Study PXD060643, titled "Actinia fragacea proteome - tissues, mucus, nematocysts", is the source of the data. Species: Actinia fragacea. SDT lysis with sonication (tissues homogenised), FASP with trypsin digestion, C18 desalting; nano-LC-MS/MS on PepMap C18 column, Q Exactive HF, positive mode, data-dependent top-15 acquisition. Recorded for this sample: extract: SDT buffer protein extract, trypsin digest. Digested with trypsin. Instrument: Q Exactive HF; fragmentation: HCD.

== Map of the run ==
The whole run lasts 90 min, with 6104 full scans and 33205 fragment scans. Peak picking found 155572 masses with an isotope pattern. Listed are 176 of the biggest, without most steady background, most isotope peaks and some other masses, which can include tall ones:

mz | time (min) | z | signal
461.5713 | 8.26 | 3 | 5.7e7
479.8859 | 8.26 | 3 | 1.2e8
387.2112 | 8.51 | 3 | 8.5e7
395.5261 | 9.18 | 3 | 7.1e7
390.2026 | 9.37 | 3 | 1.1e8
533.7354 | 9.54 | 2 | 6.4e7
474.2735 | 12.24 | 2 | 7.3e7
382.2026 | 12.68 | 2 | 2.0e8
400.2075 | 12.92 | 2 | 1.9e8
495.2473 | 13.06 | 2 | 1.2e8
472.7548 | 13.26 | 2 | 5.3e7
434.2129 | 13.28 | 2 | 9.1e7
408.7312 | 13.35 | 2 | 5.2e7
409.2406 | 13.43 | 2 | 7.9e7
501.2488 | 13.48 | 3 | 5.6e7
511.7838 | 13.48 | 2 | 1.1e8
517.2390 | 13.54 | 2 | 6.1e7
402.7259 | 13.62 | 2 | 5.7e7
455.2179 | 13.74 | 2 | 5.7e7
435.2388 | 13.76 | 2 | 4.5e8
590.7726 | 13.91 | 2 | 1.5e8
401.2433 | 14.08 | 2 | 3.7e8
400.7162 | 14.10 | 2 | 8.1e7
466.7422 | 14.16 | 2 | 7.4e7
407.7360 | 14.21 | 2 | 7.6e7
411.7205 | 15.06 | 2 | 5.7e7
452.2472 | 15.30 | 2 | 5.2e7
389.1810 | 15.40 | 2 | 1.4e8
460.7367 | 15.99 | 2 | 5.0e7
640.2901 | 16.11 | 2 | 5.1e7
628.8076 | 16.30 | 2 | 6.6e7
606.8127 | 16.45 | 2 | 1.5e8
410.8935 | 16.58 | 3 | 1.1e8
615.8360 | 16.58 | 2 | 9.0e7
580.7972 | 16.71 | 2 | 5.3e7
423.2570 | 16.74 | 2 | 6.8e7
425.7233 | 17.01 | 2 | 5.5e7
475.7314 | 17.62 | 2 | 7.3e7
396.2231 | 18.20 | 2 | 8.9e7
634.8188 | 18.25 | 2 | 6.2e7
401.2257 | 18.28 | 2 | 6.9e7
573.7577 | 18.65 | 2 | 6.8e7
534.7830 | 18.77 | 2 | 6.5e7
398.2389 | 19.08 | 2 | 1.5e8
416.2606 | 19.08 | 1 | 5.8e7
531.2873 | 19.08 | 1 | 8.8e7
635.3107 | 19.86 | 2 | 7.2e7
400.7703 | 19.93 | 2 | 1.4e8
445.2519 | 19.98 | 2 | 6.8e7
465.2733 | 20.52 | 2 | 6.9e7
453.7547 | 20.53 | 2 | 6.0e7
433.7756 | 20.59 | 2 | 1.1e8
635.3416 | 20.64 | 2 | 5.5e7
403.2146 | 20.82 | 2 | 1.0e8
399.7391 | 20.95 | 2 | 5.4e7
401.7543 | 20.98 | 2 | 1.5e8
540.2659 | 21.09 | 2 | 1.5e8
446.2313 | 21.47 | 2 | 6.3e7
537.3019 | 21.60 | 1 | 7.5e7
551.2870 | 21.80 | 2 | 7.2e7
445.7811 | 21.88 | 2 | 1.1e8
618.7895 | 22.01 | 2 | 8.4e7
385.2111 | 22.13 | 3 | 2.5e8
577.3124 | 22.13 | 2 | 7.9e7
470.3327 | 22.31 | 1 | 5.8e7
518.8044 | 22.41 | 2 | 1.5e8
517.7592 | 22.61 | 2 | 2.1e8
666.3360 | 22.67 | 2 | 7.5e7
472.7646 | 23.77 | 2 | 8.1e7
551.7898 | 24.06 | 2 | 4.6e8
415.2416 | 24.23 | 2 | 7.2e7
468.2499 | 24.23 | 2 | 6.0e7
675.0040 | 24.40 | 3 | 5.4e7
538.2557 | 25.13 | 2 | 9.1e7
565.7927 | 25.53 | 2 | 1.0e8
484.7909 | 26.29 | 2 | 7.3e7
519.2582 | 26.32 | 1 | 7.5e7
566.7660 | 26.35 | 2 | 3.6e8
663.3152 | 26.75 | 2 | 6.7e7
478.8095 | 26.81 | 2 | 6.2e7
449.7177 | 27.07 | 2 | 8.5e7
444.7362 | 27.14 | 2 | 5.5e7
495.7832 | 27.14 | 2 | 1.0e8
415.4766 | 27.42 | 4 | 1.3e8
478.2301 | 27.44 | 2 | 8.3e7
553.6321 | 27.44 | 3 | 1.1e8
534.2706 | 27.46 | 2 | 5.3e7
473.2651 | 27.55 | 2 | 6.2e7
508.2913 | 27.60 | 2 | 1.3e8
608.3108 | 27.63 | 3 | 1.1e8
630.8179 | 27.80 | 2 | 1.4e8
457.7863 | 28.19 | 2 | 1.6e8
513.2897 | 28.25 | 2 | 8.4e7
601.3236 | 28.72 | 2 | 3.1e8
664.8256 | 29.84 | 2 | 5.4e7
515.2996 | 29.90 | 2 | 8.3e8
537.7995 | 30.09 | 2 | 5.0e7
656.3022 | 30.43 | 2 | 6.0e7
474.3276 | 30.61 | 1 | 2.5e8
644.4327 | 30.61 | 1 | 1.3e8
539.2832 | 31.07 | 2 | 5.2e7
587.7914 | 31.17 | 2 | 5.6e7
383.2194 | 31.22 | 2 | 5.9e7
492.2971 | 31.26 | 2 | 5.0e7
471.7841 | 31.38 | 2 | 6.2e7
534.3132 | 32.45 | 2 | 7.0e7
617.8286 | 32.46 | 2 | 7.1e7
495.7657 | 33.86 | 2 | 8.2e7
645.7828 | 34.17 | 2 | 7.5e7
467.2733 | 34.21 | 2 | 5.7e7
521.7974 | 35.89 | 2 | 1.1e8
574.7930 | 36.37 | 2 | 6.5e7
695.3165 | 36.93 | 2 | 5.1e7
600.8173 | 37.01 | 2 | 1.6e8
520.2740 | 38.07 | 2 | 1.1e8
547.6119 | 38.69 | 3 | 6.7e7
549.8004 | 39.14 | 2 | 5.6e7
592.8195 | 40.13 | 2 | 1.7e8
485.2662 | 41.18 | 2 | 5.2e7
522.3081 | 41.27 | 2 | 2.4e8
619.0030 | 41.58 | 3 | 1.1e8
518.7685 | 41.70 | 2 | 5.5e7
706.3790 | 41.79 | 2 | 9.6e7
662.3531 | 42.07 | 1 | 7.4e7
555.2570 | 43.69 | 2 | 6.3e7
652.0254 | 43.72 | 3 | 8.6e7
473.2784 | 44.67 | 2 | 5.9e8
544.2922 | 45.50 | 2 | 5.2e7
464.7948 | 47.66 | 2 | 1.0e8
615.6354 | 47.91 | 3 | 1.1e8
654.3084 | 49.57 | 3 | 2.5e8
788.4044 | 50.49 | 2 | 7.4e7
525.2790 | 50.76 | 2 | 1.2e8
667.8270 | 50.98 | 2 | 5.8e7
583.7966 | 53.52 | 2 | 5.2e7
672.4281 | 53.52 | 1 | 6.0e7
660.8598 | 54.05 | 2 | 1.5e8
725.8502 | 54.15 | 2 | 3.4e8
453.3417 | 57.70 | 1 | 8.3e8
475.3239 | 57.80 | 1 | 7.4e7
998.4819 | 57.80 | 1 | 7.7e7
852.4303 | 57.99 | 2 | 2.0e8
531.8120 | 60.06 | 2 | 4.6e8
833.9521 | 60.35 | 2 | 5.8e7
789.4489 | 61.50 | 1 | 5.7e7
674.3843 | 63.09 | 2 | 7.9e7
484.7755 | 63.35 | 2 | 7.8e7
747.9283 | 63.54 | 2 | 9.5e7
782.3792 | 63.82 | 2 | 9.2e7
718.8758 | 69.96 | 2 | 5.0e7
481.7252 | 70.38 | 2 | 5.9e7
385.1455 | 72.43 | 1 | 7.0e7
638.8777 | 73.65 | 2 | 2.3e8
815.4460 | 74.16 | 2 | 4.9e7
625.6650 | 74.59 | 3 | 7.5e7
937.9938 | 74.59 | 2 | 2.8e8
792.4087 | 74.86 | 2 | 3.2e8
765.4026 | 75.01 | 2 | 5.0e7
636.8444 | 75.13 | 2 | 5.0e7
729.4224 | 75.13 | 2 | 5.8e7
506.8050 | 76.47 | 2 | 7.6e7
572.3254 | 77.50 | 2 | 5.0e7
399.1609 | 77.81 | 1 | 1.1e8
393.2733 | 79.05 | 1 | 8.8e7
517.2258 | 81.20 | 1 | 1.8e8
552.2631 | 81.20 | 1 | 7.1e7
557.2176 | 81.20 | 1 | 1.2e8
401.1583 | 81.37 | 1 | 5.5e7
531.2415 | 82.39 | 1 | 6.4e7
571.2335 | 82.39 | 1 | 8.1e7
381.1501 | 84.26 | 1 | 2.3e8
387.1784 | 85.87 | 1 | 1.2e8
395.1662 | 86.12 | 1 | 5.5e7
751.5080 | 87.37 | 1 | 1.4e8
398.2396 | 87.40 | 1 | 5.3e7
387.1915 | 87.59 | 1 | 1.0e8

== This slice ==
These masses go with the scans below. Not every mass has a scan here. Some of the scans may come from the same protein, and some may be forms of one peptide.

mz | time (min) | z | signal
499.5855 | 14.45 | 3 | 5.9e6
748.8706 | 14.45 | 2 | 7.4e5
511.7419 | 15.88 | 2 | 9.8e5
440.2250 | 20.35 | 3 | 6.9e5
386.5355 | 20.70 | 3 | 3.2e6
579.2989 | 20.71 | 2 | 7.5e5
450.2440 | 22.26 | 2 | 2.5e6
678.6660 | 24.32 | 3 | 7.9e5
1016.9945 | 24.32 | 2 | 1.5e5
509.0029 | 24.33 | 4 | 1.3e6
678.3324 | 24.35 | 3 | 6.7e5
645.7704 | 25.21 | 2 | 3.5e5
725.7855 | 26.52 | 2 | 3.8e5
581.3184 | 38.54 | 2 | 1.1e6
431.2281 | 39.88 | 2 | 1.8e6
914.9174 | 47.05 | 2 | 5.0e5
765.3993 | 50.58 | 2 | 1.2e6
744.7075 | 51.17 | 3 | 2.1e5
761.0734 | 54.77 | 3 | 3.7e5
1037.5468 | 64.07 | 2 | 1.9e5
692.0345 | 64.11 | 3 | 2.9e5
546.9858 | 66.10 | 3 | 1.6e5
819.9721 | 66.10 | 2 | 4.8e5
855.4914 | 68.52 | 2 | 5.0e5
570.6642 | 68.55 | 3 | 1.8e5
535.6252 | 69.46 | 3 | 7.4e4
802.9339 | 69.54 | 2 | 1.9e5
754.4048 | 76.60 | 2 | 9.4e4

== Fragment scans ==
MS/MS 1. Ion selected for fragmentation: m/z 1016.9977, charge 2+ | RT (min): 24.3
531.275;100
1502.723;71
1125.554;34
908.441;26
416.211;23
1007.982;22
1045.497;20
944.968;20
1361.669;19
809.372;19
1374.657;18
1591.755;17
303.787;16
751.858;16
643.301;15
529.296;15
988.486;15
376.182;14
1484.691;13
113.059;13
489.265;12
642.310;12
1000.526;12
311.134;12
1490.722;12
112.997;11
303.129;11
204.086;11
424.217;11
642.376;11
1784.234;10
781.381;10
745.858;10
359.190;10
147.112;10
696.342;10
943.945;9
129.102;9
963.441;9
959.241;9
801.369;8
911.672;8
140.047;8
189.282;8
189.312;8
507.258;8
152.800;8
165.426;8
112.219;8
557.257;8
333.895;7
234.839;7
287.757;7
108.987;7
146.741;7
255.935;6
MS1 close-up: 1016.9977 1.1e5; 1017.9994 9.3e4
Top hit: SGPSITEHVHSELQPSAEK
Reliability: almost certain
Competing matches: none
Peak assignments:
m/z 147.112: y1
m/z 531.275: y5
m/z 988.486: y9
m/z 1125.554: y10
m/z 1361.669: y12
m/z 1490.722: y13
m/z 745.858: y13 2+
m/z 1591.755: y14
m/z 944.968: y17 2+
m/z 809.372: b8
m/z 908.441: b9
m/z 1045.497: b10
m/z 1374.657: b13
m/z 1502.723: b14
m/z 751.858: b14 2+
m/z 943.945: b18 2+
m/z 129.102: y1-H2O
m/z 416.211: y4-H2O
m/z 642.310: y6-NH3
m/z 311.134: b4-H2O
m/z 424.217: b5-H2O
m/z 1484.691: b14-H2O
m/z 781.381: a8
m/z 1007.982: prec-H2O 2+

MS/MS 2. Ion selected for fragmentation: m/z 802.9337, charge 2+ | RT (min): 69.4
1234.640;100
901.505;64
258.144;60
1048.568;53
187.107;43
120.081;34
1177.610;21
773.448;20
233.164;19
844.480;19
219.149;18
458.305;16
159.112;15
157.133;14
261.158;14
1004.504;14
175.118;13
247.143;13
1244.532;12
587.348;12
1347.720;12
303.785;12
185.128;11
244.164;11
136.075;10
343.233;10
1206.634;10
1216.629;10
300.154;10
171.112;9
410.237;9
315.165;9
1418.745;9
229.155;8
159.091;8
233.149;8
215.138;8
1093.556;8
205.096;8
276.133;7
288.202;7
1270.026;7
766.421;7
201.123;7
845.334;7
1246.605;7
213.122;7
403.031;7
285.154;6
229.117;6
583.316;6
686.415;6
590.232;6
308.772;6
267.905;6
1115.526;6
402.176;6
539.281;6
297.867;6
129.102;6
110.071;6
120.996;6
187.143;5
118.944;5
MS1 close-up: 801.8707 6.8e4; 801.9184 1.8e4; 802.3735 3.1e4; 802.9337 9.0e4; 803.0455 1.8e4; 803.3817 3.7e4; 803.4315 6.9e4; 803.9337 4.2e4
Top hit: SVAIGEFGASVEGILR
Reliability: almost certain
Competing matches: none
Peak assignments:
m/z 175.118: y1
m/z 288.202: y2
m/z 458.305: y4
m/z 587.348: y5
m/z 686.415: y6
m/z 773.448: y7
m/z 844.480: y8
m/z 901.505: y9
m/z 1048.568: y10
m/z 1177.610: y11
m/z 1234.640: y12
m/z 1347.720: y13
m/z 1418.745: y14
m/z 187.107: b2
m/z 258.144: b3
m/z 1216.629: y12-H2O
m/z 410.237: b5-H2O
m/z 539.281: b6-H2O
m/z 159.112: a2
m/z 157.133: internal AI-CO
m/z 171.112: internal VA
m/z 185.128: internal AI
m/z 201.123: internal VE-CO
m/z 205.096: internal FG
m/z 229.117: internal VE
m/z 276.133: internal FGA
m/z 300.154: internal IGE
m/z 315.165: internal GASV
m/z 120.081: imm F

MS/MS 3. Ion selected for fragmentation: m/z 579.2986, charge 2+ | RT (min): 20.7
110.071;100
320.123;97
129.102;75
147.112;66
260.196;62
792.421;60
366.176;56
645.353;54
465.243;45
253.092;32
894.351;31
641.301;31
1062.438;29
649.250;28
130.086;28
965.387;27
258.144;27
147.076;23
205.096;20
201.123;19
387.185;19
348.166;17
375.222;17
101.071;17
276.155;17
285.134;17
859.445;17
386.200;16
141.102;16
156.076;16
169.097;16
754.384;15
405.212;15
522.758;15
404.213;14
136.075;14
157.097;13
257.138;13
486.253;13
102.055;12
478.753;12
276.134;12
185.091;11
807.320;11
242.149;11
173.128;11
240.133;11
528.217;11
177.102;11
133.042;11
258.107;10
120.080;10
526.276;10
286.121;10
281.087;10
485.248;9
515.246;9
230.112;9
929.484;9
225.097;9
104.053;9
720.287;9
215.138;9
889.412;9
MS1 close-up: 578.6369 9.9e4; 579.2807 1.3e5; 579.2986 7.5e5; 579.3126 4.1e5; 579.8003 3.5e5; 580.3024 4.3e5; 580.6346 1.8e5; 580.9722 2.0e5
Top hit: IDHFGAIQEK
Reliability: almost certain
Competing matches: none
Peak assignments:
m/z 147.112: y1
m/z 276.155: y2
m/z 404.213: y3
m/z 645.353: y6
m/z 792.421: y7
m/z 929.484: y8
m/z 465.243: y8 2+
m/z 522.758: y9 2+
m/z 366.176: b3
m/z 641.301: b6
m/z 754.384: b7
m/z 129.102: y1-H2O
m/z 130.086: y1-NH3
m/z 258.144: y2-H2O
m/z 386.200: y3-H2O
m/z 387.185: y3-NH3
m/z 348.166: b3-H2O
m/z 201.123: a2
m/z 177.102: internal FG-CO
m/z 205.096: internal FG
m/z 225.097: internal DH-CO
m/z 230.112: internal QE-CO
m/z 242.149: internal IQ
m/z 253.092: internal DH
m/z 257.138: internal HF-CO
m/z 258.107: internal QE
m/z 276.134: internal FGA
m/z 285.134: internal HF
m/z 101.071: imm Q
m/z 102.055: imm E
m/z 110.071: imm H
m/z 120.080: imm F

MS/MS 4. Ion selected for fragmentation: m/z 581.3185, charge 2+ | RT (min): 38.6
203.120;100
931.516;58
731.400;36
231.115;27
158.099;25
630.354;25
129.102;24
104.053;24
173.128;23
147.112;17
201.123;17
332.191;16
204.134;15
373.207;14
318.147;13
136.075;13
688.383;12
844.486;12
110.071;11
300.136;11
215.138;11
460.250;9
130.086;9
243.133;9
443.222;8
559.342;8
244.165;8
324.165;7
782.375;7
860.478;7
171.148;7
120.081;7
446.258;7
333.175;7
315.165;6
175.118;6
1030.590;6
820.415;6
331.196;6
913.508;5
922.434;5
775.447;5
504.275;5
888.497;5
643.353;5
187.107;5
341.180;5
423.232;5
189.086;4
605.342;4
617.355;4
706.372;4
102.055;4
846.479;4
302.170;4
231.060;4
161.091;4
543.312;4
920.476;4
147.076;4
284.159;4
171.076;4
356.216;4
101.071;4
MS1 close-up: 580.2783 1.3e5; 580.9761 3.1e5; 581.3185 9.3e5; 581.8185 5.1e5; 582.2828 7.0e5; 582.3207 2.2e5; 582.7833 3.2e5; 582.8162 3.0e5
Top hit: MVSLTGLQGAGK
Reliability: almost certain
Competing matches: none
Peak assignments:
m/z 147.112: y1
m/z 204.134: y2
m/z 332.191: y4
m/z 460.250: y5
m/z 630.354: y7
m/z 731.400: y8
m/z 844.486: y9
m/z 931.516: y10
m/z 1030.590: y11
m/z 231.115: b2
m/z 318.147: b3
m/z 129.102: y1-H2O
m/z 130.086: y1-NH3
m/z 187.107: y2-NH3
m/z 315.165: y4-NH3
m/z 443.222: y5-NH3
m/z 913.508: y10-H2O
m/z 300.136: b3-H2O
m/z 203.120: a2
m/z 173.128: internal SL-CO
m/z 201.123: internal SL
m/z 215.138: internal LT
m/z 284.159: internal SLT-H2O
m/z 302.170: internal SLT
m/z 101.071: imm Q
m/z 104.053: imm M

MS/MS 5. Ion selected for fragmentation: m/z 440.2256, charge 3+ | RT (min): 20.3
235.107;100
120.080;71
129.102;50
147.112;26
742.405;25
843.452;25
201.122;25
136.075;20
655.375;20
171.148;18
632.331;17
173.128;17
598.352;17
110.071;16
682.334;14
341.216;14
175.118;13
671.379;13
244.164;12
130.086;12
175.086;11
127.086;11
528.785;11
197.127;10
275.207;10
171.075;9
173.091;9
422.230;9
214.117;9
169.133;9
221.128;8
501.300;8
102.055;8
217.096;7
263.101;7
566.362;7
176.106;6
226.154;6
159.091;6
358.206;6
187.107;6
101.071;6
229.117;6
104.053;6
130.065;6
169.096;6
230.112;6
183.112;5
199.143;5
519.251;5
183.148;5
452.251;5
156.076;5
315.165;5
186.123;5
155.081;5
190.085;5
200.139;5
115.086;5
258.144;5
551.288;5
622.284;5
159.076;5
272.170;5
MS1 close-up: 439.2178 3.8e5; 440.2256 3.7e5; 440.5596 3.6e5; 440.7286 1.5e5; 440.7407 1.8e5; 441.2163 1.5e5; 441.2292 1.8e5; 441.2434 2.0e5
Top hit: DFGGVTSGPPEKK
Reliability: almost certain
Competing matches: none
Peak assignments:
m/z 147.112: y1
m/z 275.207: y2
m/z 501.300: y4
m/z 598.352: y5
m/z 655.375: y6
m/z 742.405: y7
m/z 843.452: y8
m/z 422.230: y8 2+
m/z 528.785: y11 2+
m/z 263.101: b2
m/z 129.102: y1-H2O
m/z 130.086: y1-NH3
m/z 235.107: a2
m/z 127.086: internal GP-CO
m/z 155.081: internal GP
m/z 173.128: internal VT-CO
m/z 183.112: internal VT-H2O
m/z 201.122: internal VT
m/z 214.117: internal GGV
m/z 258.144: internal EK
m/z 315.165: internal GGVT
m/z 452.251: internal PPEK
m/z 102.055: imm E
m/z 120.080: imm F

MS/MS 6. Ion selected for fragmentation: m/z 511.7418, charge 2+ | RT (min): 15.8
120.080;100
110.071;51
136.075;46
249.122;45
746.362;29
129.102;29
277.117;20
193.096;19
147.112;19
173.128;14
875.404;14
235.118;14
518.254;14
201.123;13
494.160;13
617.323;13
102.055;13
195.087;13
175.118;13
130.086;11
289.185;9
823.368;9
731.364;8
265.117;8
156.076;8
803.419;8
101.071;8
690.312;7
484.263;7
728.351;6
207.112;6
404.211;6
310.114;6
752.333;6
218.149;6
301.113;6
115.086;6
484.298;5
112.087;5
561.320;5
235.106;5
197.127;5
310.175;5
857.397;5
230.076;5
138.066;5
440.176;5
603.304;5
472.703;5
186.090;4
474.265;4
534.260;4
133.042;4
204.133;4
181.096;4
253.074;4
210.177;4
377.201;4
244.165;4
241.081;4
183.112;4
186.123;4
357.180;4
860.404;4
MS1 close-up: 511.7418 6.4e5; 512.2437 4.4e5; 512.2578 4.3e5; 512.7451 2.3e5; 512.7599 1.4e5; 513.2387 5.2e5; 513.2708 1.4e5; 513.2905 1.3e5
Top hit: FEEVNDAAK
Reliability: almost certain
Competing matches: none
Peak assignments:
m/z 147.112: y1
m/z 218.149: y2
m/z 289.185: y3
m/z 404.211: y4
m/z 518.254: y5
m/z 617.323: y6
m/z 746.362: y7
m/z 875.404: y8
m/z 277.117: b2
m/z 129.102: y1-H2O
m/z 130.086: y1-NH3
m/z 201.123: y2-NH3
m/z 728.351: y7-H2O
m/z 857.397: y8-H2O
m/z 249.122: a2
m/z 230.076: internal ND
m/z 301.113: internal NDA
m/z 102.055: imm E
m/z 120.080: imm F

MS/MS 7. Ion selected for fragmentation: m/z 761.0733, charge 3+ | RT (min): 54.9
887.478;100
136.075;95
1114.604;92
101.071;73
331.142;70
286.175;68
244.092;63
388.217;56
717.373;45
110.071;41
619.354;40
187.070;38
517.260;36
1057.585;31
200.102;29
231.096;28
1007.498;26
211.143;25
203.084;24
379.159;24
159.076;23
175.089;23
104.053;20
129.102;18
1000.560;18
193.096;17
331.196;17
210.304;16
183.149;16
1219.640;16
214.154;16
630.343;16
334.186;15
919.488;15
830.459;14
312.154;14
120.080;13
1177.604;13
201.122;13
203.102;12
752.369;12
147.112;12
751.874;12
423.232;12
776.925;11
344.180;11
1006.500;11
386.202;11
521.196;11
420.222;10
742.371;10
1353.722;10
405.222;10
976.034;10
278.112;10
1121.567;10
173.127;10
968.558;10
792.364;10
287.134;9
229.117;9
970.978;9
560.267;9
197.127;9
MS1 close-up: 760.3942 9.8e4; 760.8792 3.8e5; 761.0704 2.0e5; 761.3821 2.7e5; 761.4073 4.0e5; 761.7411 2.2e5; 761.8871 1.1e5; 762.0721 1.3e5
Top hit: MAQISAQVVEQQHIVPVHPLG
Reliability: highly likely
Competing matches: none
Peak assignments:
m/z 286.175: y3
m/z 423.232: y4
m/z 619.354: y6
m/z 968.558: y9
m/z 1353.722: y12
m/z 919.488: y17 2+
m/z 976.034: y18 2+
m/z 203.084: b2
m/z 331.142: b3
m/z 405.222: y4-H2O
m/z 175.089: a2
m/z 287.134: internal SAQ
m/z 334.186: internal PVH
m/z 386.202: internal SAQV
m/z 101.071: imm Q
m/z 104.053: imm M
m/z 110.071: imm H

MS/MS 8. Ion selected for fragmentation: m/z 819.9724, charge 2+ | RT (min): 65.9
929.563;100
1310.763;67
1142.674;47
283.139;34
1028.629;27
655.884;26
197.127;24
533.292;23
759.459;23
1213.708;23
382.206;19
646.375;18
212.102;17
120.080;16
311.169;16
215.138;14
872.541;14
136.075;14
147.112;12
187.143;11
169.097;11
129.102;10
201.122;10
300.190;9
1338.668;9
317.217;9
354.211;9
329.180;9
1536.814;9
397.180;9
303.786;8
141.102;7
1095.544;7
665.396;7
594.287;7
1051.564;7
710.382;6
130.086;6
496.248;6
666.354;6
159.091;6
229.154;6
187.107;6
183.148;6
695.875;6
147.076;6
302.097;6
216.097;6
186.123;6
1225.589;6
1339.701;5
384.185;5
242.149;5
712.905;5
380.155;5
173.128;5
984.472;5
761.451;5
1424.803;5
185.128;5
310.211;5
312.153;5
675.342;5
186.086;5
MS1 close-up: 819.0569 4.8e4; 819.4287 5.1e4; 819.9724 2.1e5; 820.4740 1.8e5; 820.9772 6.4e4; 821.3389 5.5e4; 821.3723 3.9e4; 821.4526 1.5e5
Top hit: LTNPANVGLLLSEGIK
Reliability: almost certain
Competing matches: none
Peak assignments:
m/z 147.112: y1
m/z 317.217: y3
m/z 533.292: y5
m/z 646.375: y6
m/z 759.459: y7
m/z 872.541: y8
m/z 929.563: y9
m/z 1028.629: y10
m/z 1142.674: y11
m/z 1213.708: y12
m/z 1310.763: y13
m/z 655.884: y13 2+
m/z 1424.803: y14
m/z 712.905: y14 2+
m/z 215.138: b2
m/z 329.180: b3
m/z 710.382: b7
m/z 129.102: y1-H2O
m/z 130.086: y1-NH3
m/z 300.190: y3-NH3
m/z 197.127: b2-H2O
m/z 311.169: b3-H2O
m/z 312.153: b3-NH3
m/z 594.287: b6-NH3
m/z 187.143: a2
m/z 141.102: internal PA-CO
m/z 169.097: internal PA
m/z 173.128: internal LS-CO
m/z 186.086: internal AN
m/z 201.122: internal LS
m/z 212.102: internal NP
m/z 216.097: internal TN
m/z 283.139: internal NPA
m/z 382.206: internal PANV
m/z 384.185: internal TNPA
m/z 397.180: internal NPAN

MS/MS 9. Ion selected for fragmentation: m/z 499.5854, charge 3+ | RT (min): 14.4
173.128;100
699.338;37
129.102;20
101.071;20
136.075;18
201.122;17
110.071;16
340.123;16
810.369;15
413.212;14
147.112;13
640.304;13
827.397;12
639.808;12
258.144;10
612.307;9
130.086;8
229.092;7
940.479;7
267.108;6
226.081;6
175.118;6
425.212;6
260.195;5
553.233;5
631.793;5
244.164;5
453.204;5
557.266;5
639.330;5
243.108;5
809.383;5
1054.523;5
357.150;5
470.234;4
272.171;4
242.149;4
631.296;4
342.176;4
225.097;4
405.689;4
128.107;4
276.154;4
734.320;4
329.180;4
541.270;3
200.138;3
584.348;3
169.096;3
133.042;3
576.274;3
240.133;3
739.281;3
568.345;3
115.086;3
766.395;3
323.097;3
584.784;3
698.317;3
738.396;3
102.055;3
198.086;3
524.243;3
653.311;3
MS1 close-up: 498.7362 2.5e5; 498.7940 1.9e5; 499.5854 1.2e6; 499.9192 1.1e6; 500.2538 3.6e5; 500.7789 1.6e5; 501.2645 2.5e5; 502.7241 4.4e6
Top hit: SLQNNLQSAQHEK
Reliability: almost certain
Competing matches: none
Peak assignments:
m/z 147.112: y1
m/z 276.154: y2
m/z 413.212: y3
m/z 541.270: y4
m/z 612.307: y5
m/z 699.338: y6
m/z 827.397: y7
m/z 940.479: y8
m/z 1054.523: y9
m/z 584.784: y10 2+
m/z 201.122: b2
m/z 329.180: b3
m/z 557.266: b5
m/z 129.102: y1-H2O
m/z 130.086: y1-NH3
m/z 258.144: y2-H2O
m/z 524.243: y4-NH3
m/z 809.383: y7-H2O
m/z 810.369: y7-NH3
m/z 405.689: y7-NH3 2+
m/z 576.274: y10-NH3 2+
m/z 639.808: y11-H2O 2+
m/z 640.304: y11-NH3 2+
m/z 425.212: b4-H2O
m/z 173.128: a2
m/z 229.092: internal NN
m/z 242.149: internal LQ
m/z 243.108: internal QN
m/z 267.108: internal HE
m/z 342.176: internal NNL
m/z 357.150: internal QNN
m/z 470.234: internal LQNN
m/z 101.071: imm Q
m/z 102.055: imm E
m/z 110.071: imm H

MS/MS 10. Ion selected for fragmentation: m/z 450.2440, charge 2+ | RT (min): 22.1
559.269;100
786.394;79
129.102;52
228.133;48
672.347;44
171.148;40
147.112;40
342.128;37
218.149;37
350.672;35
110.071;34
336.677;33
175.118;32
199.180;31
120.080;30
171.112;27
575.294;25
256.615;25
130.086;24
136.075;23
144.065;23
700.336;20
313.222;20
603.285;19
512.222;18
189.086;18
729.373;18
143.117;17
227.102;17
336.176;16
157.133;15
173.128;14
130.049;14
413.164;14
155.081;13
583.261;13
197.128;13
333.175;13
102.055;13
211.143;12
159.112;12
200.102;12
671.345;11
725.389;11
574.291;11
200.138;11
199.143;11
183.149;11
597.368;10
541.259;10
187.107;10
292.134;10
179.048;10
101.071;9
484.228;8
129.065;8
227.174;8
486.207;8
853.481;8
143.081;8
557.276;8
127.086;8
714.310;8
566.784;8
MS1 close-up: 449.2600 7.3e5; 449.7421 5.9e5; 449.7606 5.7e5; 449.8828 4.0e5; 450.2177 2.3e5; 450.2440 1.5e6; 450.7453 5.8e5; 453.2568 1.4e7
Top hit: IGGLPEDAK
Reliability: almost certain
Competing matches: none
Peak assignments:
m/z 147.112: y1
m/z 218.149: y2
m/z 333.175: y3
m/z 559.269: y5
m/z 672.347: y6
m/z 336.677: y6 2+
m/z 729.373: y7
m/z 786.394: y8
m/z 171.112: b2
m/z 228.133: b3
m/z 129.102: y1-H2O
m/z 130.086: y1-NH3
m/z 541.259: y5-H2O
m/z 143.117: a2
m/z 200.138: a3
m/z 342.128: internal PED
m/z 413.164: internal PEDA
m/z 102.055: imm E

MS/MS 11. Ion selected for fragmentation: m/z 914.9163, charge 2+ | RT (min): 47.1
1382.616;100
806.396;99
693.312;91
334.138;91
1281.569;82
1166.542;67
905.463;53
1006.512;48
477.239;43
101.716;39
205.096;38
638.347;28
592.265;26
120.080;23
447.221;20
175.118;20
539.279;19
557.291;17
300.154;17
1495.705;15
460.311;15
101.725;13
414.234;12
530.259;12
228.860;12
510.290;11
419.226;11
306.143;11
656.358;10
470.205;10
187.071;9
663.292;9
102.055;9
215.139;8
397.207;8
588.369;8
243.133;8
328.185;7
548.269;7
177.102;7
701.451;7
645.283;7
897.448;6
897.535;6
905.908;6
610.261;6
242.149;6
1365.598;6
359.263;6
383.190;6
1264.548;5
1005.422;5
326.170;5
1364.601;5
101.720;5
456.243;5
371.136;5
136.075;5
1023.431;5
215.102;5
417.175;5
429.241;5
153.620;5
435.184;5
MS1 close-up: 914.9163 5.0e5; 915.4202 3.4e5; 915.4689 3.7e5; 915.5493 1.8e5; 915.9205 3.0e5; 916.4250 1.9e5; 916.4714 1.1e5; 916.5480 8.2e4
Top hit: none found

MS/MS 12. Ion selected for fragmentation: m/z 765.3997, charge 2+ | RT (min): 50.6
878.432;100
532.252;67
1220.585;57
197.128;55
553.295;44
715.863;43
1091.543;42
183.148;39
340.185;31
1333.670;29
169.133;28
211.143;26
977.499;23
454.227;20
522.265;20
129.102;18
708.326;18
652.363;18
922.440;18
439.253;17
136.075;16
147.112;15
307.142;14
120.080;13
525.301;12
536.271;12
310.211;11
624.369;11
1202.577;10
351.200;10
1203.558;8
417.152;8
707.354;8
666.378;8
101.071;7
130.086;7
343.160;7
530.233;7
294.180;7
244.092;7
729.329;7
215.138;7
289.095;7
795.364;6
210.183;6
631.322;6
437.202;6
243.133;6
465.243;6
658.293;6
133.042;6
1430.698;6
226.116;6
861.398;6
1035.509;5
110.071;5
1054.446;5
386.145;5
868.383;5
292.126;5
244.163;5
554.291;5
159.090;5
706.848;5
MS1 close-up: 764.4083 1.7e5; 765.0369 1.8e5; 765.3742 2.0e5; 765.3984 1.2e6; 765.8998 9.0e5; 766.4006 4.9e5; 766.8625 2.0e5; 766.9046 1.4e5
Top hit: unassigned

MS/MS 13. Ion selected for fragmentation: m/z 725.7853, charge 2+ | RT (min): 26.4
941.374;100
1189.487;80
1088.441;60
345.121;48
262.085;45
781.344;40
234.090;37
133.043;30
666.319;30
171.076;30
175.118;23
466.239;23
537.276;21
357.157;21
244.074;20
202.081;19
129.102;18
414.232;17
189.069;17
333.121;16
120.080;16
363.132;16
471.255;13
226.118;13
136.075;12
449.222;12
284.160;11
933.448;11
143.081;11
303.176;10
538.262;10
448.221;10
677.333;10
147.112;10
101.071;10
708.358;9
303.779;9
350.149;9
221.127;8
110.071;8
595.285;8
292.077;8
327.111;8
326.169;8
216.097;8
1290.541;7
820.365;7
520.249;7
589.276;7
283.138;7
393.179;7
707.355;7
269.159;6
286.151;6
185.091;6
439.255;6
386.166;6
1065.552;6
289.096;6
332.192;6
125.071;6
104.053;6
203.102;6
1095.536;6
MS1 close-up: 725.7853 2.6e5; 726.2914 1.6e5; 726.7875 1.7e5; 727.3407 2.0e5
Top hit: C[+57.0215]TTFC[+57.0215]DEAYQR
Reliability: almost certain
Competing matches: none
Peak assignments:
m/z 175.118: y1
m/z 303.176: y2
m/z 466.239: y3
m/z 537.276: y4
m/z 666.319: y5
m/z 781.344: y6
m/z 941.374: y7
m/z 1088.441: y8
m/z 1189.487: y9
m/z 1290.541: y10
m/z 262.085: b2
m/z 363.132: b3
m/z 286.151: y2-NH3
m/z 520.249: y4-NH3
m/z 244.074: b2-H2O
m/z 345.121: b3-H2O
m/z 133.043: a1
m/z 234.090: a2
m/z 185.091: internal TT-H2O
m/z 203.102: internal TT
m/z 101.071: imm Q
m/z 120.080: imm F
m/z 136.075: imm Y

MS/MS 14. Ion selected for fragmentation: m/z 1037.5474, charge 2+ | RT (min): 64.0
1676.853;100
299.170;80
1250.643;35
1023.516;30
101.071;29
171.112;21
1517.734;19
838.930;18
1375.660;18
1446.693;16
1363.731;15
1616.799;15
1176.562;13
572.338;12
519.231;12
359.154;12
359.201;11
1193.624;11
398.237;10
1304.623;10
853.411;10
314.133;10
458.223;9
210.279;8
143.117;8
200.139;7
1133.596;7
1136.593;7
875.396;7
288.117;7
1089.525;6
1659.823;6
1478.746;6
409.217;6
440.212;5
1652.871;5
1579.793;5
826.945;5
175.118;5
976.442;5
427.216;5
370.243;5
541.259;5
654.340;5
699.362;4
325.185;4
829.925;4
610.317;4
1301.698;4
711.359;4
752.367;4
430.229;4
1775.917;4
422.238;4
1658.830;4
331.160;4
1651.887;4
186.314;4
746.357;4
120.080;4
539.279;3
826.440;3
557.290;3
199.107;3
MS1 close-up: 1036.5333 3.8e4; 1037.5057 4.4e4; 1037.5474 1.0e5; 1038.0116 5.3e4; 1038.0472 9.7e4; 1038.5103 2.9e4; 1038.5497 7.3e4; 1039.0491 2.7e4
Top hit: GLQVPTDLGGIGLTNTQYAR
Reliability: almost certain
Competing matches: none
Peak assignments:
m/z 175.118: y1
m/z 409.217: y3
m/z 752.367: y6
m/z 853.411: y7
m/z 1023.516: y9
m/z 1136.593: y10
m/z 1193.624: y11
m/z 1250.643: y12
m/z 1363.731: y13
m/z 1478.746: y14
m/z 1579.793: y15
m/z 1676.853: y16
m/z 838.930: y16 2+
m/z 1775.917: y17
m/z 171.112: b2
m/z 299.170: b3
m/z 398.237: b4
m/z 711.359: b7
m/z 1658.830: y16-H2O
m/z 1659.823: y16-NH3
m/z 829.925: y16-H2O 2+
m/z 143.117: a2
m/z 370.243: a4
m/z 199.107: internal PT
m/z 314.133: internal PTD
m/z 325.185: internal QVP
m/z 427.216: internal PTDL
m/z 430.229: internal LTNT
m/z 541.259: internal PTDLGG
m/z 101.071: imm Q

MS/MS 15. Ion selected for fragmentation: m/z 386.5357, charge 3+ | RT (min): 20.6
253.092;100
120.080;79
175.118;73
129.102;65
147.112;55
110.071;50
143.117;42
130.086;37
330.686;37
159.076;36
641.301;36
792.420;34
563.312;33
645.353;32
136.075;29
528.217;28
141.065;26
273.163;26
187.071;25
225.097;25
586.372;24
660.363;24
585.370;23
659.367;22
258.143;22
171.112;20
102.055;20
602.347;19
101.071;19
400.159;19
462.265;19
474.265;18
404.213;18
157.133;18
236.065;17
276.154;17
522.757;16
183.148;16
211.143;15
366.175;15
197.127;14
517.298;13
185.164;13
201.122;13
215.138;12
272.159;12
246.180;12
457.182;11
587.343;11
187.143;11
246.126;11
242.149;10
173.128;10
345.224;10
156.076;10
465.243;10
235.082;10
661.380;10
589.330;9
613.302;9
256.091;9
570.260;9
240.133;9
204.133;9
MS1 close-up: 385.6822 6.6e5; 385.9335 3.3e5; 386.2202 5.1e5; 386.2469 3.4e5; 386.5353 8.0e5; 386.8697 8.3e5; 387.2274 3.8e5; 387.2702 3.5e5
The same neutral mass as scan 3, in a different charge state and at about the same time. The peaks in common include scan 3's b6, y1, y2, y3, y6, y7, y8 2+ and y9 2+.
Top hit: IDHFGAIQEK
Reliability: almost certain
Competing matches: none
Peak assignments:
m/z 147.112: y1
m/z 276.154: y2
m/z 404.213: y3
m/z 517.298: y4
m/z 645.353: y6
m/z 792.420: y7
m/z 465.243: y8 2+
m/z 522.757: y9 2+
m/z 366.175: b3
m/z 570.260: b5
m/z 641.301: b6
m/z 129.102: y1-H2O
m/z 130.086: y1-NH3
m/z 258.143: y2-H2O
m/z 201.122: a2
m/z 613.302: a6
m/z 242.149: internal GAI
m/z 400.159: internal DHF
m/z 457.182: internal DHFG
m/z 101.071: imm Q
m/z 102.055: imm E
m/z 110.071: imm H
m/z 120.080: imm F

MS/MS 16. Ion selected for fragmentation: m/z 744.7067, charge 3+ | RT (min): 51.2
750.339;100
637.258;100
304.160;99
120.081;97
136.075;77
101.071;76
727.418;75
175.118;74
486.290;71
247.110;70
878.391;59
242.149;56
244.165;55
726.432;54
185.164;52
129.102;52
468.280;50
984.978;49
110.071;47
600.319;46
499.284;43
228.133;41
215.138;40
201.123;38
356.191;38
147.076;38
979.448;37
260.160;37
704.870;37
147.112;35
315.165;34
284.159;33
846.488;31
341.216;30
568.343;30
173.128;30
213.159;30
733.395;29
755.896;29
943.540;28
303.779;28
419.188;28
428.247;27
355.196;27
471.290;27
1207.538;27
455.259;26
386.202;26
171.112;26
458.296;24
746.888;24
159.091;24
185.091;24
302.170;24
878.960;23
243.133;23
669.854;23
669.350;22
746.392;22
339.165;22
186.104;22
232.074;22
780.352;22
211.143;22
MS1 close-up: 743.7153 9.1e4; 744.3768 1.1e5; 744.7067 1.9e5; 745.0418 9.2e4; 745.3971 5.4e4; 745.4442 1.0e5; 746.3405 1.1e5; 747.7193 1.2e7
Top hit: VLQNLQSLQDNTQLSMDER
Reliability: highly likely
Competing matches: none
Peak assignments:
m/z 175.118: y1
m/z 304.160: y2
m/z 419.188: y3
m/z 637.258: y5
m/z 750.339: y6
m/z 878.391: y7
m/z 979.448: y8
m/z 213.159: b2
m/z 341.216: b3
m/z 455.259: b4
m/z 568.343: b5
m/z 185.164: a2
m/z 356.191: internal LQN
m/z 101.071: imm Q

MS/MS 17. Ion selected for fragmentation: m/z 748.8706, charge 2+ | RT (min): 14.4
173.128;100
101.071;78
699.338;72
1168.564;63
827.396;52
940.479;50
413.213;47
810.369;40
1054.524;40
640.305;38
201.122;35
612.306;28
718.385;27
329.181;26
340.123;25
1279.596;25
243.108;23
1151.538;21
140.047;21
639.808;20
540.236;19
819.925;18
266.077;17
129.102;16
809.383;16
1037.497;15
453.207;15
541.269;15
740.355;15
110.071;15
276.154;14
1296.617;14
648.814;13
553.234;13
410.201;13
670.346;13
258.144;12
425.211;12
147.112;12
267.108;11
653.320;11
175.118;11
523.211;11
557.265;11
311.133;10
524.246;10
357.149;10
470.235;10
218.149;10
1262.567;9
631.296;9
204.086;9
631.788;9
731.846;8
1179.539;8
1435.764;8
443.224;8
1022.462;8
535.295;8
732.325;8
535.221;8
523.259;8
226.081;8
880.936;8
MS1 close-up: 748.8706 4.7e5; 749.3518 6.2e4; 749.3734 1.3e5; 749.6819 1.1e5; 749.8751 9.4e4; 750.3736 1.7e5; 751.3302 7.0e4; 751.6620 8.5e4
The same neutral mass as scan 9, at another charge and at about the same time. Recurring here: that scan's y2, y3, y4, y5, y6, y7, y8 and y9.
Top hit: SLQNNLQSAQHEK
Reliability: highly likely
Competing matches: none
Peak assignments:
m/z 147.112: y1
m/z 276.154: y2
m/z 413.213: y3
m/z 541.269: y4
m/z 612.306: y5
m/z 699.338: y6
m/z 827.396: y7
m/z 940.479: y8
m/z 1054.524: y9
m/z 1168.564: y10
m/z 1296.617: y11
m/z 648.814: y11 2+
m/z 201.122: b2
m/z 329.181: b3
m/z 443.224: b4
m/z 557.265: b5
m/z 670.346: b6
m/z 129.102: y1-H2O
m/z 258.144: y2-H2O
m/z 523.259: y4-H2O
m/z 524.246: y4-NH3
m/z 809.383: y7-H2O
m/z 810.369: y7-NH3
m/z 1037.497: y9-NH3
m/z 1151.538: y10-NH3
m/z 1279.596: y11-NH3
m/z 639.808: y11-H2O 2+
m/z 640.305: y11-NH3 2+
m/z 425.211: b4-H2O
m/z 540.236: b5-NH3
m/z 653.320: b6-NH3
m/z 173.128: a2
m/z 740.355: prec-NH3 2+
m/z 243.108: internal QN
m/z 267.108: internal HE
m/z 357.149: internal QNN
m/z 470.235: internal LQNN
m/z 101.071: imm Q
m/z 110.071: imm H

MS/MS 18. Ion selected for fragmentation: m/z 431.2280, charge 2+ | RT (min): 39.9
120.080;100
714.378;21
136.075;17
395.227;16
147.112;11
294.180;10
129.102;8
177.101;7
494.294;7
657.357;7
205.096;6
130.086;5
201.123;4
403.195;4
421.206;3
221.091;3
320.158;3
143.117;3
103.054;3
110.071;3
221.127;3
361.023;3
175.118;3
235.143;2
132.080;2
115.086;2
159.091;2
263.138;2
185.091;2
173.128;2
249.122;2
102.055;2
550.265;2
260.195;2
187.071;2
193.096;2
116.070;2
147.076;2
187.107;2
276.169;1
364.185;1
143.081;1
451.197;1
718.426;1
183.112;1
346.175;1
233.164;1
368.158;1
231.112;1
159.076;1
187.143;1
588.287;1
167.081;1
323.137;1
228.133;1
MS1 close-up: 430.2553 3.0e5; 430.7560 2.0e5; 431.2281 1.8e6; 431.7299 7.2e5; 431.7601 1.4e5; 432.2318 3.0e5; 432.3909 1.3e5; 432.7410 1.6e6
Top hit: FGYVTFK
Reliability: almost certain
Competing matches: none
Peak assignments:
m/z 147.112: y1
m/z 294.180: y2
m/z 395.227: y3
m/z 494.294: y4
m/z 657.357: y5
m/z 714.378: y6
m/z 205.096: b2
m/z 368.158: b3
m/z 129.102: y1-H2O
m/z 130.086: y1-NH3
m/z 276.169: y2-H2O
m/z 550.265: b5-H2O
m/z 177.101: a2
m/z 173.128: internal VT-CO
m/z 183.112: internal VT-H2O
m/z 193.096: internal GY-CO
m/z 201.123: internal VT
m/z 221.091: internal GY
m/z 221.127: internal TF-CO
m/z 231.112: internal TF-H2O
m/z 235.143: internal YV-CO
m/z 249.122: internal TF
m/z 263.138: internal YV
m/z 320.158: internal GYV
m/z 346.175: internal YVT-H2O
m/z 364.185: internal YVT
m/z 421.206: internal GYVT
m/z 120.080: imm F
m/z 136.075: imm Y

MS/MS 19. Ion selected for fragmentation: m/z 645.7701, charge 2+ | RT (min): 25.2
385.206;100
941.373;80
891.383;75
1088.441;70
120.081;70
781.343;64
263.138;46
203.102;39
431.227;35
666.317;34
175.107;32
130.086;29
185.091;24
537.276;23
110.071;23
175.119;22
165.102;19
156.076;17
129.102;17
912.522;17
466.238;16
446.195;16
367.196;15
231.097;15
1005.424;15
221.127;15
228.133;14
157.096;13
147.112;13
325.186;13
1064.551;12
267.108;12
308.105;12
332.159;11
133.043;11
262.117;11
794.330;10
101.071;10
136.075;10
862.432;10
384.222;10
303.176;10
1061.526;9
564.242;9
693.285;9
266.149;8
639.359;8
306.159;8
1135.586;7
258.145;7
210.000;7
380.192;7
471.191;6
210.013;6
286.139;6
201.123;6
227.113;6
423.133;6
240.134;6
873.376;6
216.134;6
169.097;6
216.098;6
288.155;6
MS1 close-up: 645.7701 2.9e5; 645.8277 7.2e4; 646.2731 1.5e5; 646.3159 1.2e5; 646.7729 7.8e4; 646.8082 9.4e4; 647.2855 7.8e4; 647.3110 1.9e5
Relative to scan 13, this peptide measures about 160.03 Da lighter. Recurring here: scan 13's y1, y2, y3, y4, y5, y6, y7 and y8. Moved by the same mass: that scan's b3 to 203.102 (b2 here).
Top hit: TTFC[+57.0215]DEAYQR
Reliability: almost certain
Competing matches: none
Peak assignments:
m/z 175.119: y1
m/z 303.176: y2
m/z 466.238: y3
m/z 537.276: y4
m/z 666.317: y5
m/z 781.343: y6
m/z 941.373: y7
m/z 471.191: y7 2+
m/z 1088.441: y8
m/z 203.102: b2
m/z 185.091: b2-H2O
m/z 332.159: b3-H2O
m/z 175.107: a2
m/z 308.105: internal FC[+57.0215]
m/z 423.133: internal FC[+57.0215]D
m/z 101.071: imm Q
m/z 120.081: imm F
m/z 133.043: imm C(cam)
m/z 136.075: imm Y

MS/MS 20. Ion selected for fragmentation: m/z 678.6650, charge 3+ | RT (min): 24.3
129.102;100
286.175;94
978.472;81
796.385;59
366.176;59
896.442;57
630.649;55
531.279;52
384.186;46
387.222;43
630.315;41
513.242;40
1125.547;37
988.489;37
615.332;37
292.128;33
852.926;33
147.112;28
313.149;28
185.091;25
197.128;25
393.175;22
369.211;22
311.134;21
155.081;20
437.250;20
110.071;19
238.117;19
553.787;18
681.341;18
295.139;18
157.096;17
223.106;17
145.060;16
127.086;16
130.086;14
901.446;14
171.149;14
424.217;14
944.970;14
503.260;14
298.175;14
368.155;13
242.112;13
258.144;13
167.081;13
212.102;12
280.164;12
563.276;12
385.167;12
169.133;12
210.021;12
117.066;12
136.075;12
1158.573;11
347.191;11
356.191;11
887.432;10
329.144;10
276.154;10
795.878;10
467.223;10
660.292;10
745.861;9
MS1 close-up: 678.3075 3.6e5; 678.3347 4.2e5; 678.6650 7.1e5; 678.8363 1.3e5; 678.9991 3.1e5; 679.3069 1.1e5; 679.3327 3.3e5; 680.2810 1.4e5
Top hit: SGPSITEHVHSELQPSAEK with an M+1 precursor
Reliability: almost certain
Competing matches: none
Peak assignments:
m/z 147.112: y1
m/z 276.154: y2
m/z 347.191: y3
m/z 531.279: y5
m/z 988.489: y9
m/z 1125.547: y10
m/z 563.276: y10 2+
m/z 681.341: y12 2+
m/z 745.861: y13 2+
m/z 796.385: y14 2+
m/z 852.926: y15 2+
m/z 896.442: y16 2+
m/z 944.970: y17 2+
m/z 630.315: y17 3+
m/z 145.060: b2
m/z 242.112: b3
m/z 329.144: b4
m/z 129.102: y1-H2O
m/z 130.086: y1-NH3
m/z 258.144: y2-H2O
m/z 887.432: y16-H2O 2+
m/z 311.134: b4-H2O
m/z 424.217: b5-H2O
m/z 117.066: a2
m/z 280.164: internal PSI-H2O
m/z 295.139: internal QPS-H2O
m/z 298.175: internal PSI
m/z 313.149: internal QPS
m/z 366.176: internal EHV
m/z 368.155: internal TEH
m/z 384.186: internal QPSA
m/z 385.167: internal PSAE
m/z 467.223: internal TEHV
m/z 110.071: imm H
m/z 630.649: y17 3+ isotope

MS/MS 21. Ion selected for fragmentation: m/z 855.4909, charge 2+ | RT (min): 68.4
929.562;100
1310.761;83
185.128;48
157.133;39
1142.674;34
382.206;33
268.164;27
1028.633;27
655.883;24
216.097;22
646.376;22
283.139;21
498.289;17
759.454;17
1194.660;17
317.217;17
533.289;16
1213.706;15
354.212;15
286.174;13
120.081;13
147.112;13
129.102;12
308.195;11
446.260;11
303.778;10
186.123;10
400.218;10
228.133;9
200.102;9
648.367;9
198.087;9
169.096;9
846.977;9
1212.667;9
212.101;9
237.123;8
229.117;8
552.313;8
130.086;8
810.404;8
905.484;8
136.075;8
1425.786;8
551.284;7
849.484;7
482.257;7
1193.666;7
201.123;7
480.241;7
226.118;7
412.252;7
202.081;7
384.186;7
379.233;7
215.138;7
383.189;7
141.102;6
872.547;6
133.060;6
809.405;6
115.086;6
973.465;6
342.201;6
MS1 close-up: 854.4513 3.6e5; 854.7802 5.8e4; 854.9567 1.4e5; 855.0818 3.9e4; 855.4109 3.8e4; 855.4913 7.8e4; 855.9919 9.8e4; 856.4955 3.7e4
Relative to scan 8, the neutral mass is about 71.04 Da heavier. Shared peaks include scan 8's y7, y8, y9, y10, y11, y12, y13 and y13 2+. Shifted by that mass: scan 8's b2 to 286.174 (b3 here), b3 to 400.218 (b4 here).
Top hit: ALTNPANVGLLLSEGIK
Reliability: almost certain
Competing matches: none
Peak assignments:
m/z 147.112: y1
m/z 317.217: y3
m/z 446.260: y4
m/z 533.289: y5
m/z 646.376: y6
m/z 759.454: y7
m/z 872.547: y8
m/z 929.562: y9
m/z 1028.633: y10
m/z 1142.674: y11
m/z 1213.706: y12
m/z 1310.761: y13
m/z 655.883: y13 2+
m/z 185.128: b2
m/z 286.174: b3
m/z 400.218: b4
m/z 129.102: y1-H2O
m/z 130.086: y1-NH3
m/z 268.164: b3-H2O
m/z 382.206: b4-H2O
m/z 383.189: b4-NH3
m/z 480.241: b5-NH3
m/z 551.284: b6-NH3
m/z 157.133: a2
m/z 846.977: prec-NH3 2+
m/z 141.102: internal PA-CO
m/z 169.096: internal PA
m/z 198.087: internal TN-H2O
m/z 201.123: internal LS
m/z 212.101: internal NP
m/z 215.138: internal LT
m/z 216.097: internal TN
m/z 283.139: internal NPA
m/z 384.186: internal TNPA
m/z 552.313: internal PANVGL

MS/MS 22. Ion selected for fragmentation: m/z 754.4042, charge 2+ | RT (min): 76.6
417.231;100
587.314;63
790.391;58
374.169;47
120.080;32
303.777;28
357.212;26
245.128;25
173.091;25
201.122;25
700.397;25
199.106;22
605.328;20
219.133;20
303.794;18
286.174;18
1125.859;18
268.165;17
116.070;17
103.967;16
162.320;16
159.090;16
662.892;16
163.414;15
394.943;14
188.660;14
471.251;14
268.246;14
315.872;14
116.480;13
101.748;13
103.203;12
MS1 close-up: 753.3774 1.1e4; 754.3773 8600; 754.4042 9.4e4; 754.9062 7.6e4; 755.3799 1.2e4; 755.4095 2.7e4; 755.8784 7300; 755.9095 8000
Top hit: TALATFIPFEPTSI
Reliability: almost certain
Competing matches: none
Peak assignments:
m/z 219.133: y2
m/z 417.231: y4
m/z 790.391: y7
m/z 173.091: b2
m/z 286.174: b3
m/z 357.212: b4
m/z 605.328: b6
m/z 201.122: y2-H2O
m/z 268.165: b3-H2O
m/z 587.314: b6-H2O
m/z 700.397: b7-H2O
m/z 199.106: internal PT
m/z 245.128: internal PF
m/z 374.169: internal PFE
m/z 120.080: imm F

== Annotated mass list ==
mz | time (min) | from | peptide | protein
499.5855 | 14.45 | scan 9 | SLQNNLQSAQHEK | Very long-chain specific acyl-CoA dehydrogenase, mitochondrial (A0A6P8HV19)
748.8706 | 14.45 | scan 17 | SLQNNLQSAQHEK | Very long-chain specific acyl-CoA dehydrogenase, mitochondrial (A0A6P8HV19)
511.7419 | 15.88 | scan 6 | FEEVNDAAK | Very long-chain specific acyl-CoA dehydrogenase, mitochondrial (A0A6P8HV19)
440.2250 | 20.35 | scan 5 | DFGGVTSGPPEKK | Very long-chain specific acyl-CoA dehydrogenase, mitochondrial (A0A6P8HV19)
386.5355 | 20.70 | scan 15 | IDHFGAIQEK | Very long-chain specific acyl-CoA dehydrogenase, mitochondrial (A0A6P8HV19)
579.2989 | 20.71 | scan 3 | IDHFGAIQEK | Very long-chain specific acyl-CoA dehydrogenase, mitochondrial (A0A6P8HV19)
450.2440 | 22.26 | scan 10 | IGGLPEDAK | Heterogeneous nuclear ribonucleoprotein A1-like (A0A6P8HM69)
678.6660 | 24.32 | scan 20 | SGPSITEHVHSELQPSAEK with an M+1 precursor | Very long-chain specific acyl-CoA dehydrogenase, mitochondrial (A0A6P8HV19)
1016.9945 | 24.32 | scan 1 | SGPSITEHVHSELQPSAEK | Very long-chain specific acyl-CoA dehydrogenase, mitochondrial (A0A6P8HV19)
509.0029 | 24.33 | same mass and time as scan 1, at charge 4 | SGPSITEHVHSELQPSAEK | Very long-chain specific acyl-CoA dehydrogenase, mitochondrial (A0A6P8HV19)
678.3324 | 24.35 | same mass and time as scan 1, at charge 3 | SGPSITEHVHSELQPSAEK | Very long-chain specific acyl-CoA dehydrogenase, mitochondrial (A0A6P8HV19)
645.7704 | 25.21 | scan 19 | TTFC[+57.0215]DEAYQR | Very long-chain specific acyl-CoA dehydrogenase, mitochondrial (A0A6P8HV19)
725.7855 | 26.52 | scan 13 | C[+57.0215]TTFC[+57.0215]DEAYQR | Very long-chain specific acyl-CoA dehydrogenase, mitochondrial (A0A6P8HV19)
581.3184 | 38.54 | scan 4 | MVSLTGLQGAGK | Very long-chain specific acyl-CoA dehydrogenase, mitochondrial (A0A6P8HV19)
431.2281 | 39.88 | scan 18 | FGYVTFK | Heterogeneous nuclear ribonucleoprotein A1-like (A0A6P8HM69)
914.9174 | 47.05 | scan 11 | unassigned | -
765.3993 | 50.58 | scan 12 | unassigned | -
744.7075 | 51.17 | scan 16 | VLQNLQSLQDNTQLSMDER | Very long-chain specific acyl-CoA dehydrogenase, mitochondrial (A0A6P8HV19)
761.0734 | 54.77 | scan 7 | MAQISAQVVEQQHIVPVHPLG | Very long-chain specific acyl-CoA dehydrogenase, mitochondrial (A0A6P8HV19)
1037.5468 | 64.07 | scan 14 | GLQVPTDLGGIGLTNTQYAR | Very long-chain specific acyl-CoA dehydrogenase, mitochondrial (A0A6P8HV19)
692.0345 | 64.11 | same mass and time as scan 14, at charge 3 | GLQVPTDLGGIGLTNTQYAR | Very long-chain specific acyl-CoA dehydrogenase, mitochondrial (A0A6P8HV19)
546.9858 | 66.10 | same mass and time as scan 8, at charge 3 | LTNPANVGLLLSEGIK | Very long-chain specific acyl-CoA dehydrogenase, mitochondrial (A0A6P8HV19)
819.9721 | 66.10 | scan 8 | LTNPANVGLLLSEGIK | Very long-chain specific acyl-CoA dehydrogenase, mitochondrial (A0A6P8HV19)
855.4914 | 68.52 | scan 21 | ALTNPANVGLLLSEGIK | Very long-chain specific acyl-CoA dehydrogenase, mitochondrial (A0A6P8HV19)
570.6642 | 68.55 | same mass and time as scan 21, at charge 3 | ALTNPANVGLLLSEGIK | Very long-chain specific acyl-CoA dehydrogenase, mitochondrial (A0A6P8HV19)
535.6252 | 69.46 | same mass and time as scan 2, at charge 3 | SVAIGEFGASVEGILR | Very long-chain specific acyl-CoA dehydrogenase, mitochondrial (A0A6P8HV19)
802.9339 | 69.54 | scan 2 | SVAIGEFGASVEGILR | Very long-chain specific acyl-CoA dehydrogenase, mitochondrial (A0A6P8HV19)
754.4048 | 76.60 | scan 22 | TALATFIPFEPTSI | Heterogeneous nuclear ribonucleoprotein A1-like (A0A6P8HM69)

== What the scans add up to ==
- Scans 1, 2, 3, 4, 5, 6, 7, 8, 9, 13, 14, 15, 16, 17, 19, 20 and 21: 14 peptides of Very long-chain specific acyl-CoA dehydrogenase, mitochondrial (LOC116295518, A0A6P8HV19, Actinia tenebrosa). These scans cover residues 95-103, 125-144, 269-281, 355-364, 453-464, 472-488, 498-516, 518-533, 569-581 and 584-634 of its 635 residues.
- Scans 10, 18 and 22: 3 peptides of Heterogeneous nuclear ribonucleoprotein A1-like (LOC116292888, A0A6P8HM69, Actinia tenebrosa). These scans cover residues 53-59, 108-116 and 453-466 of its 645 residues.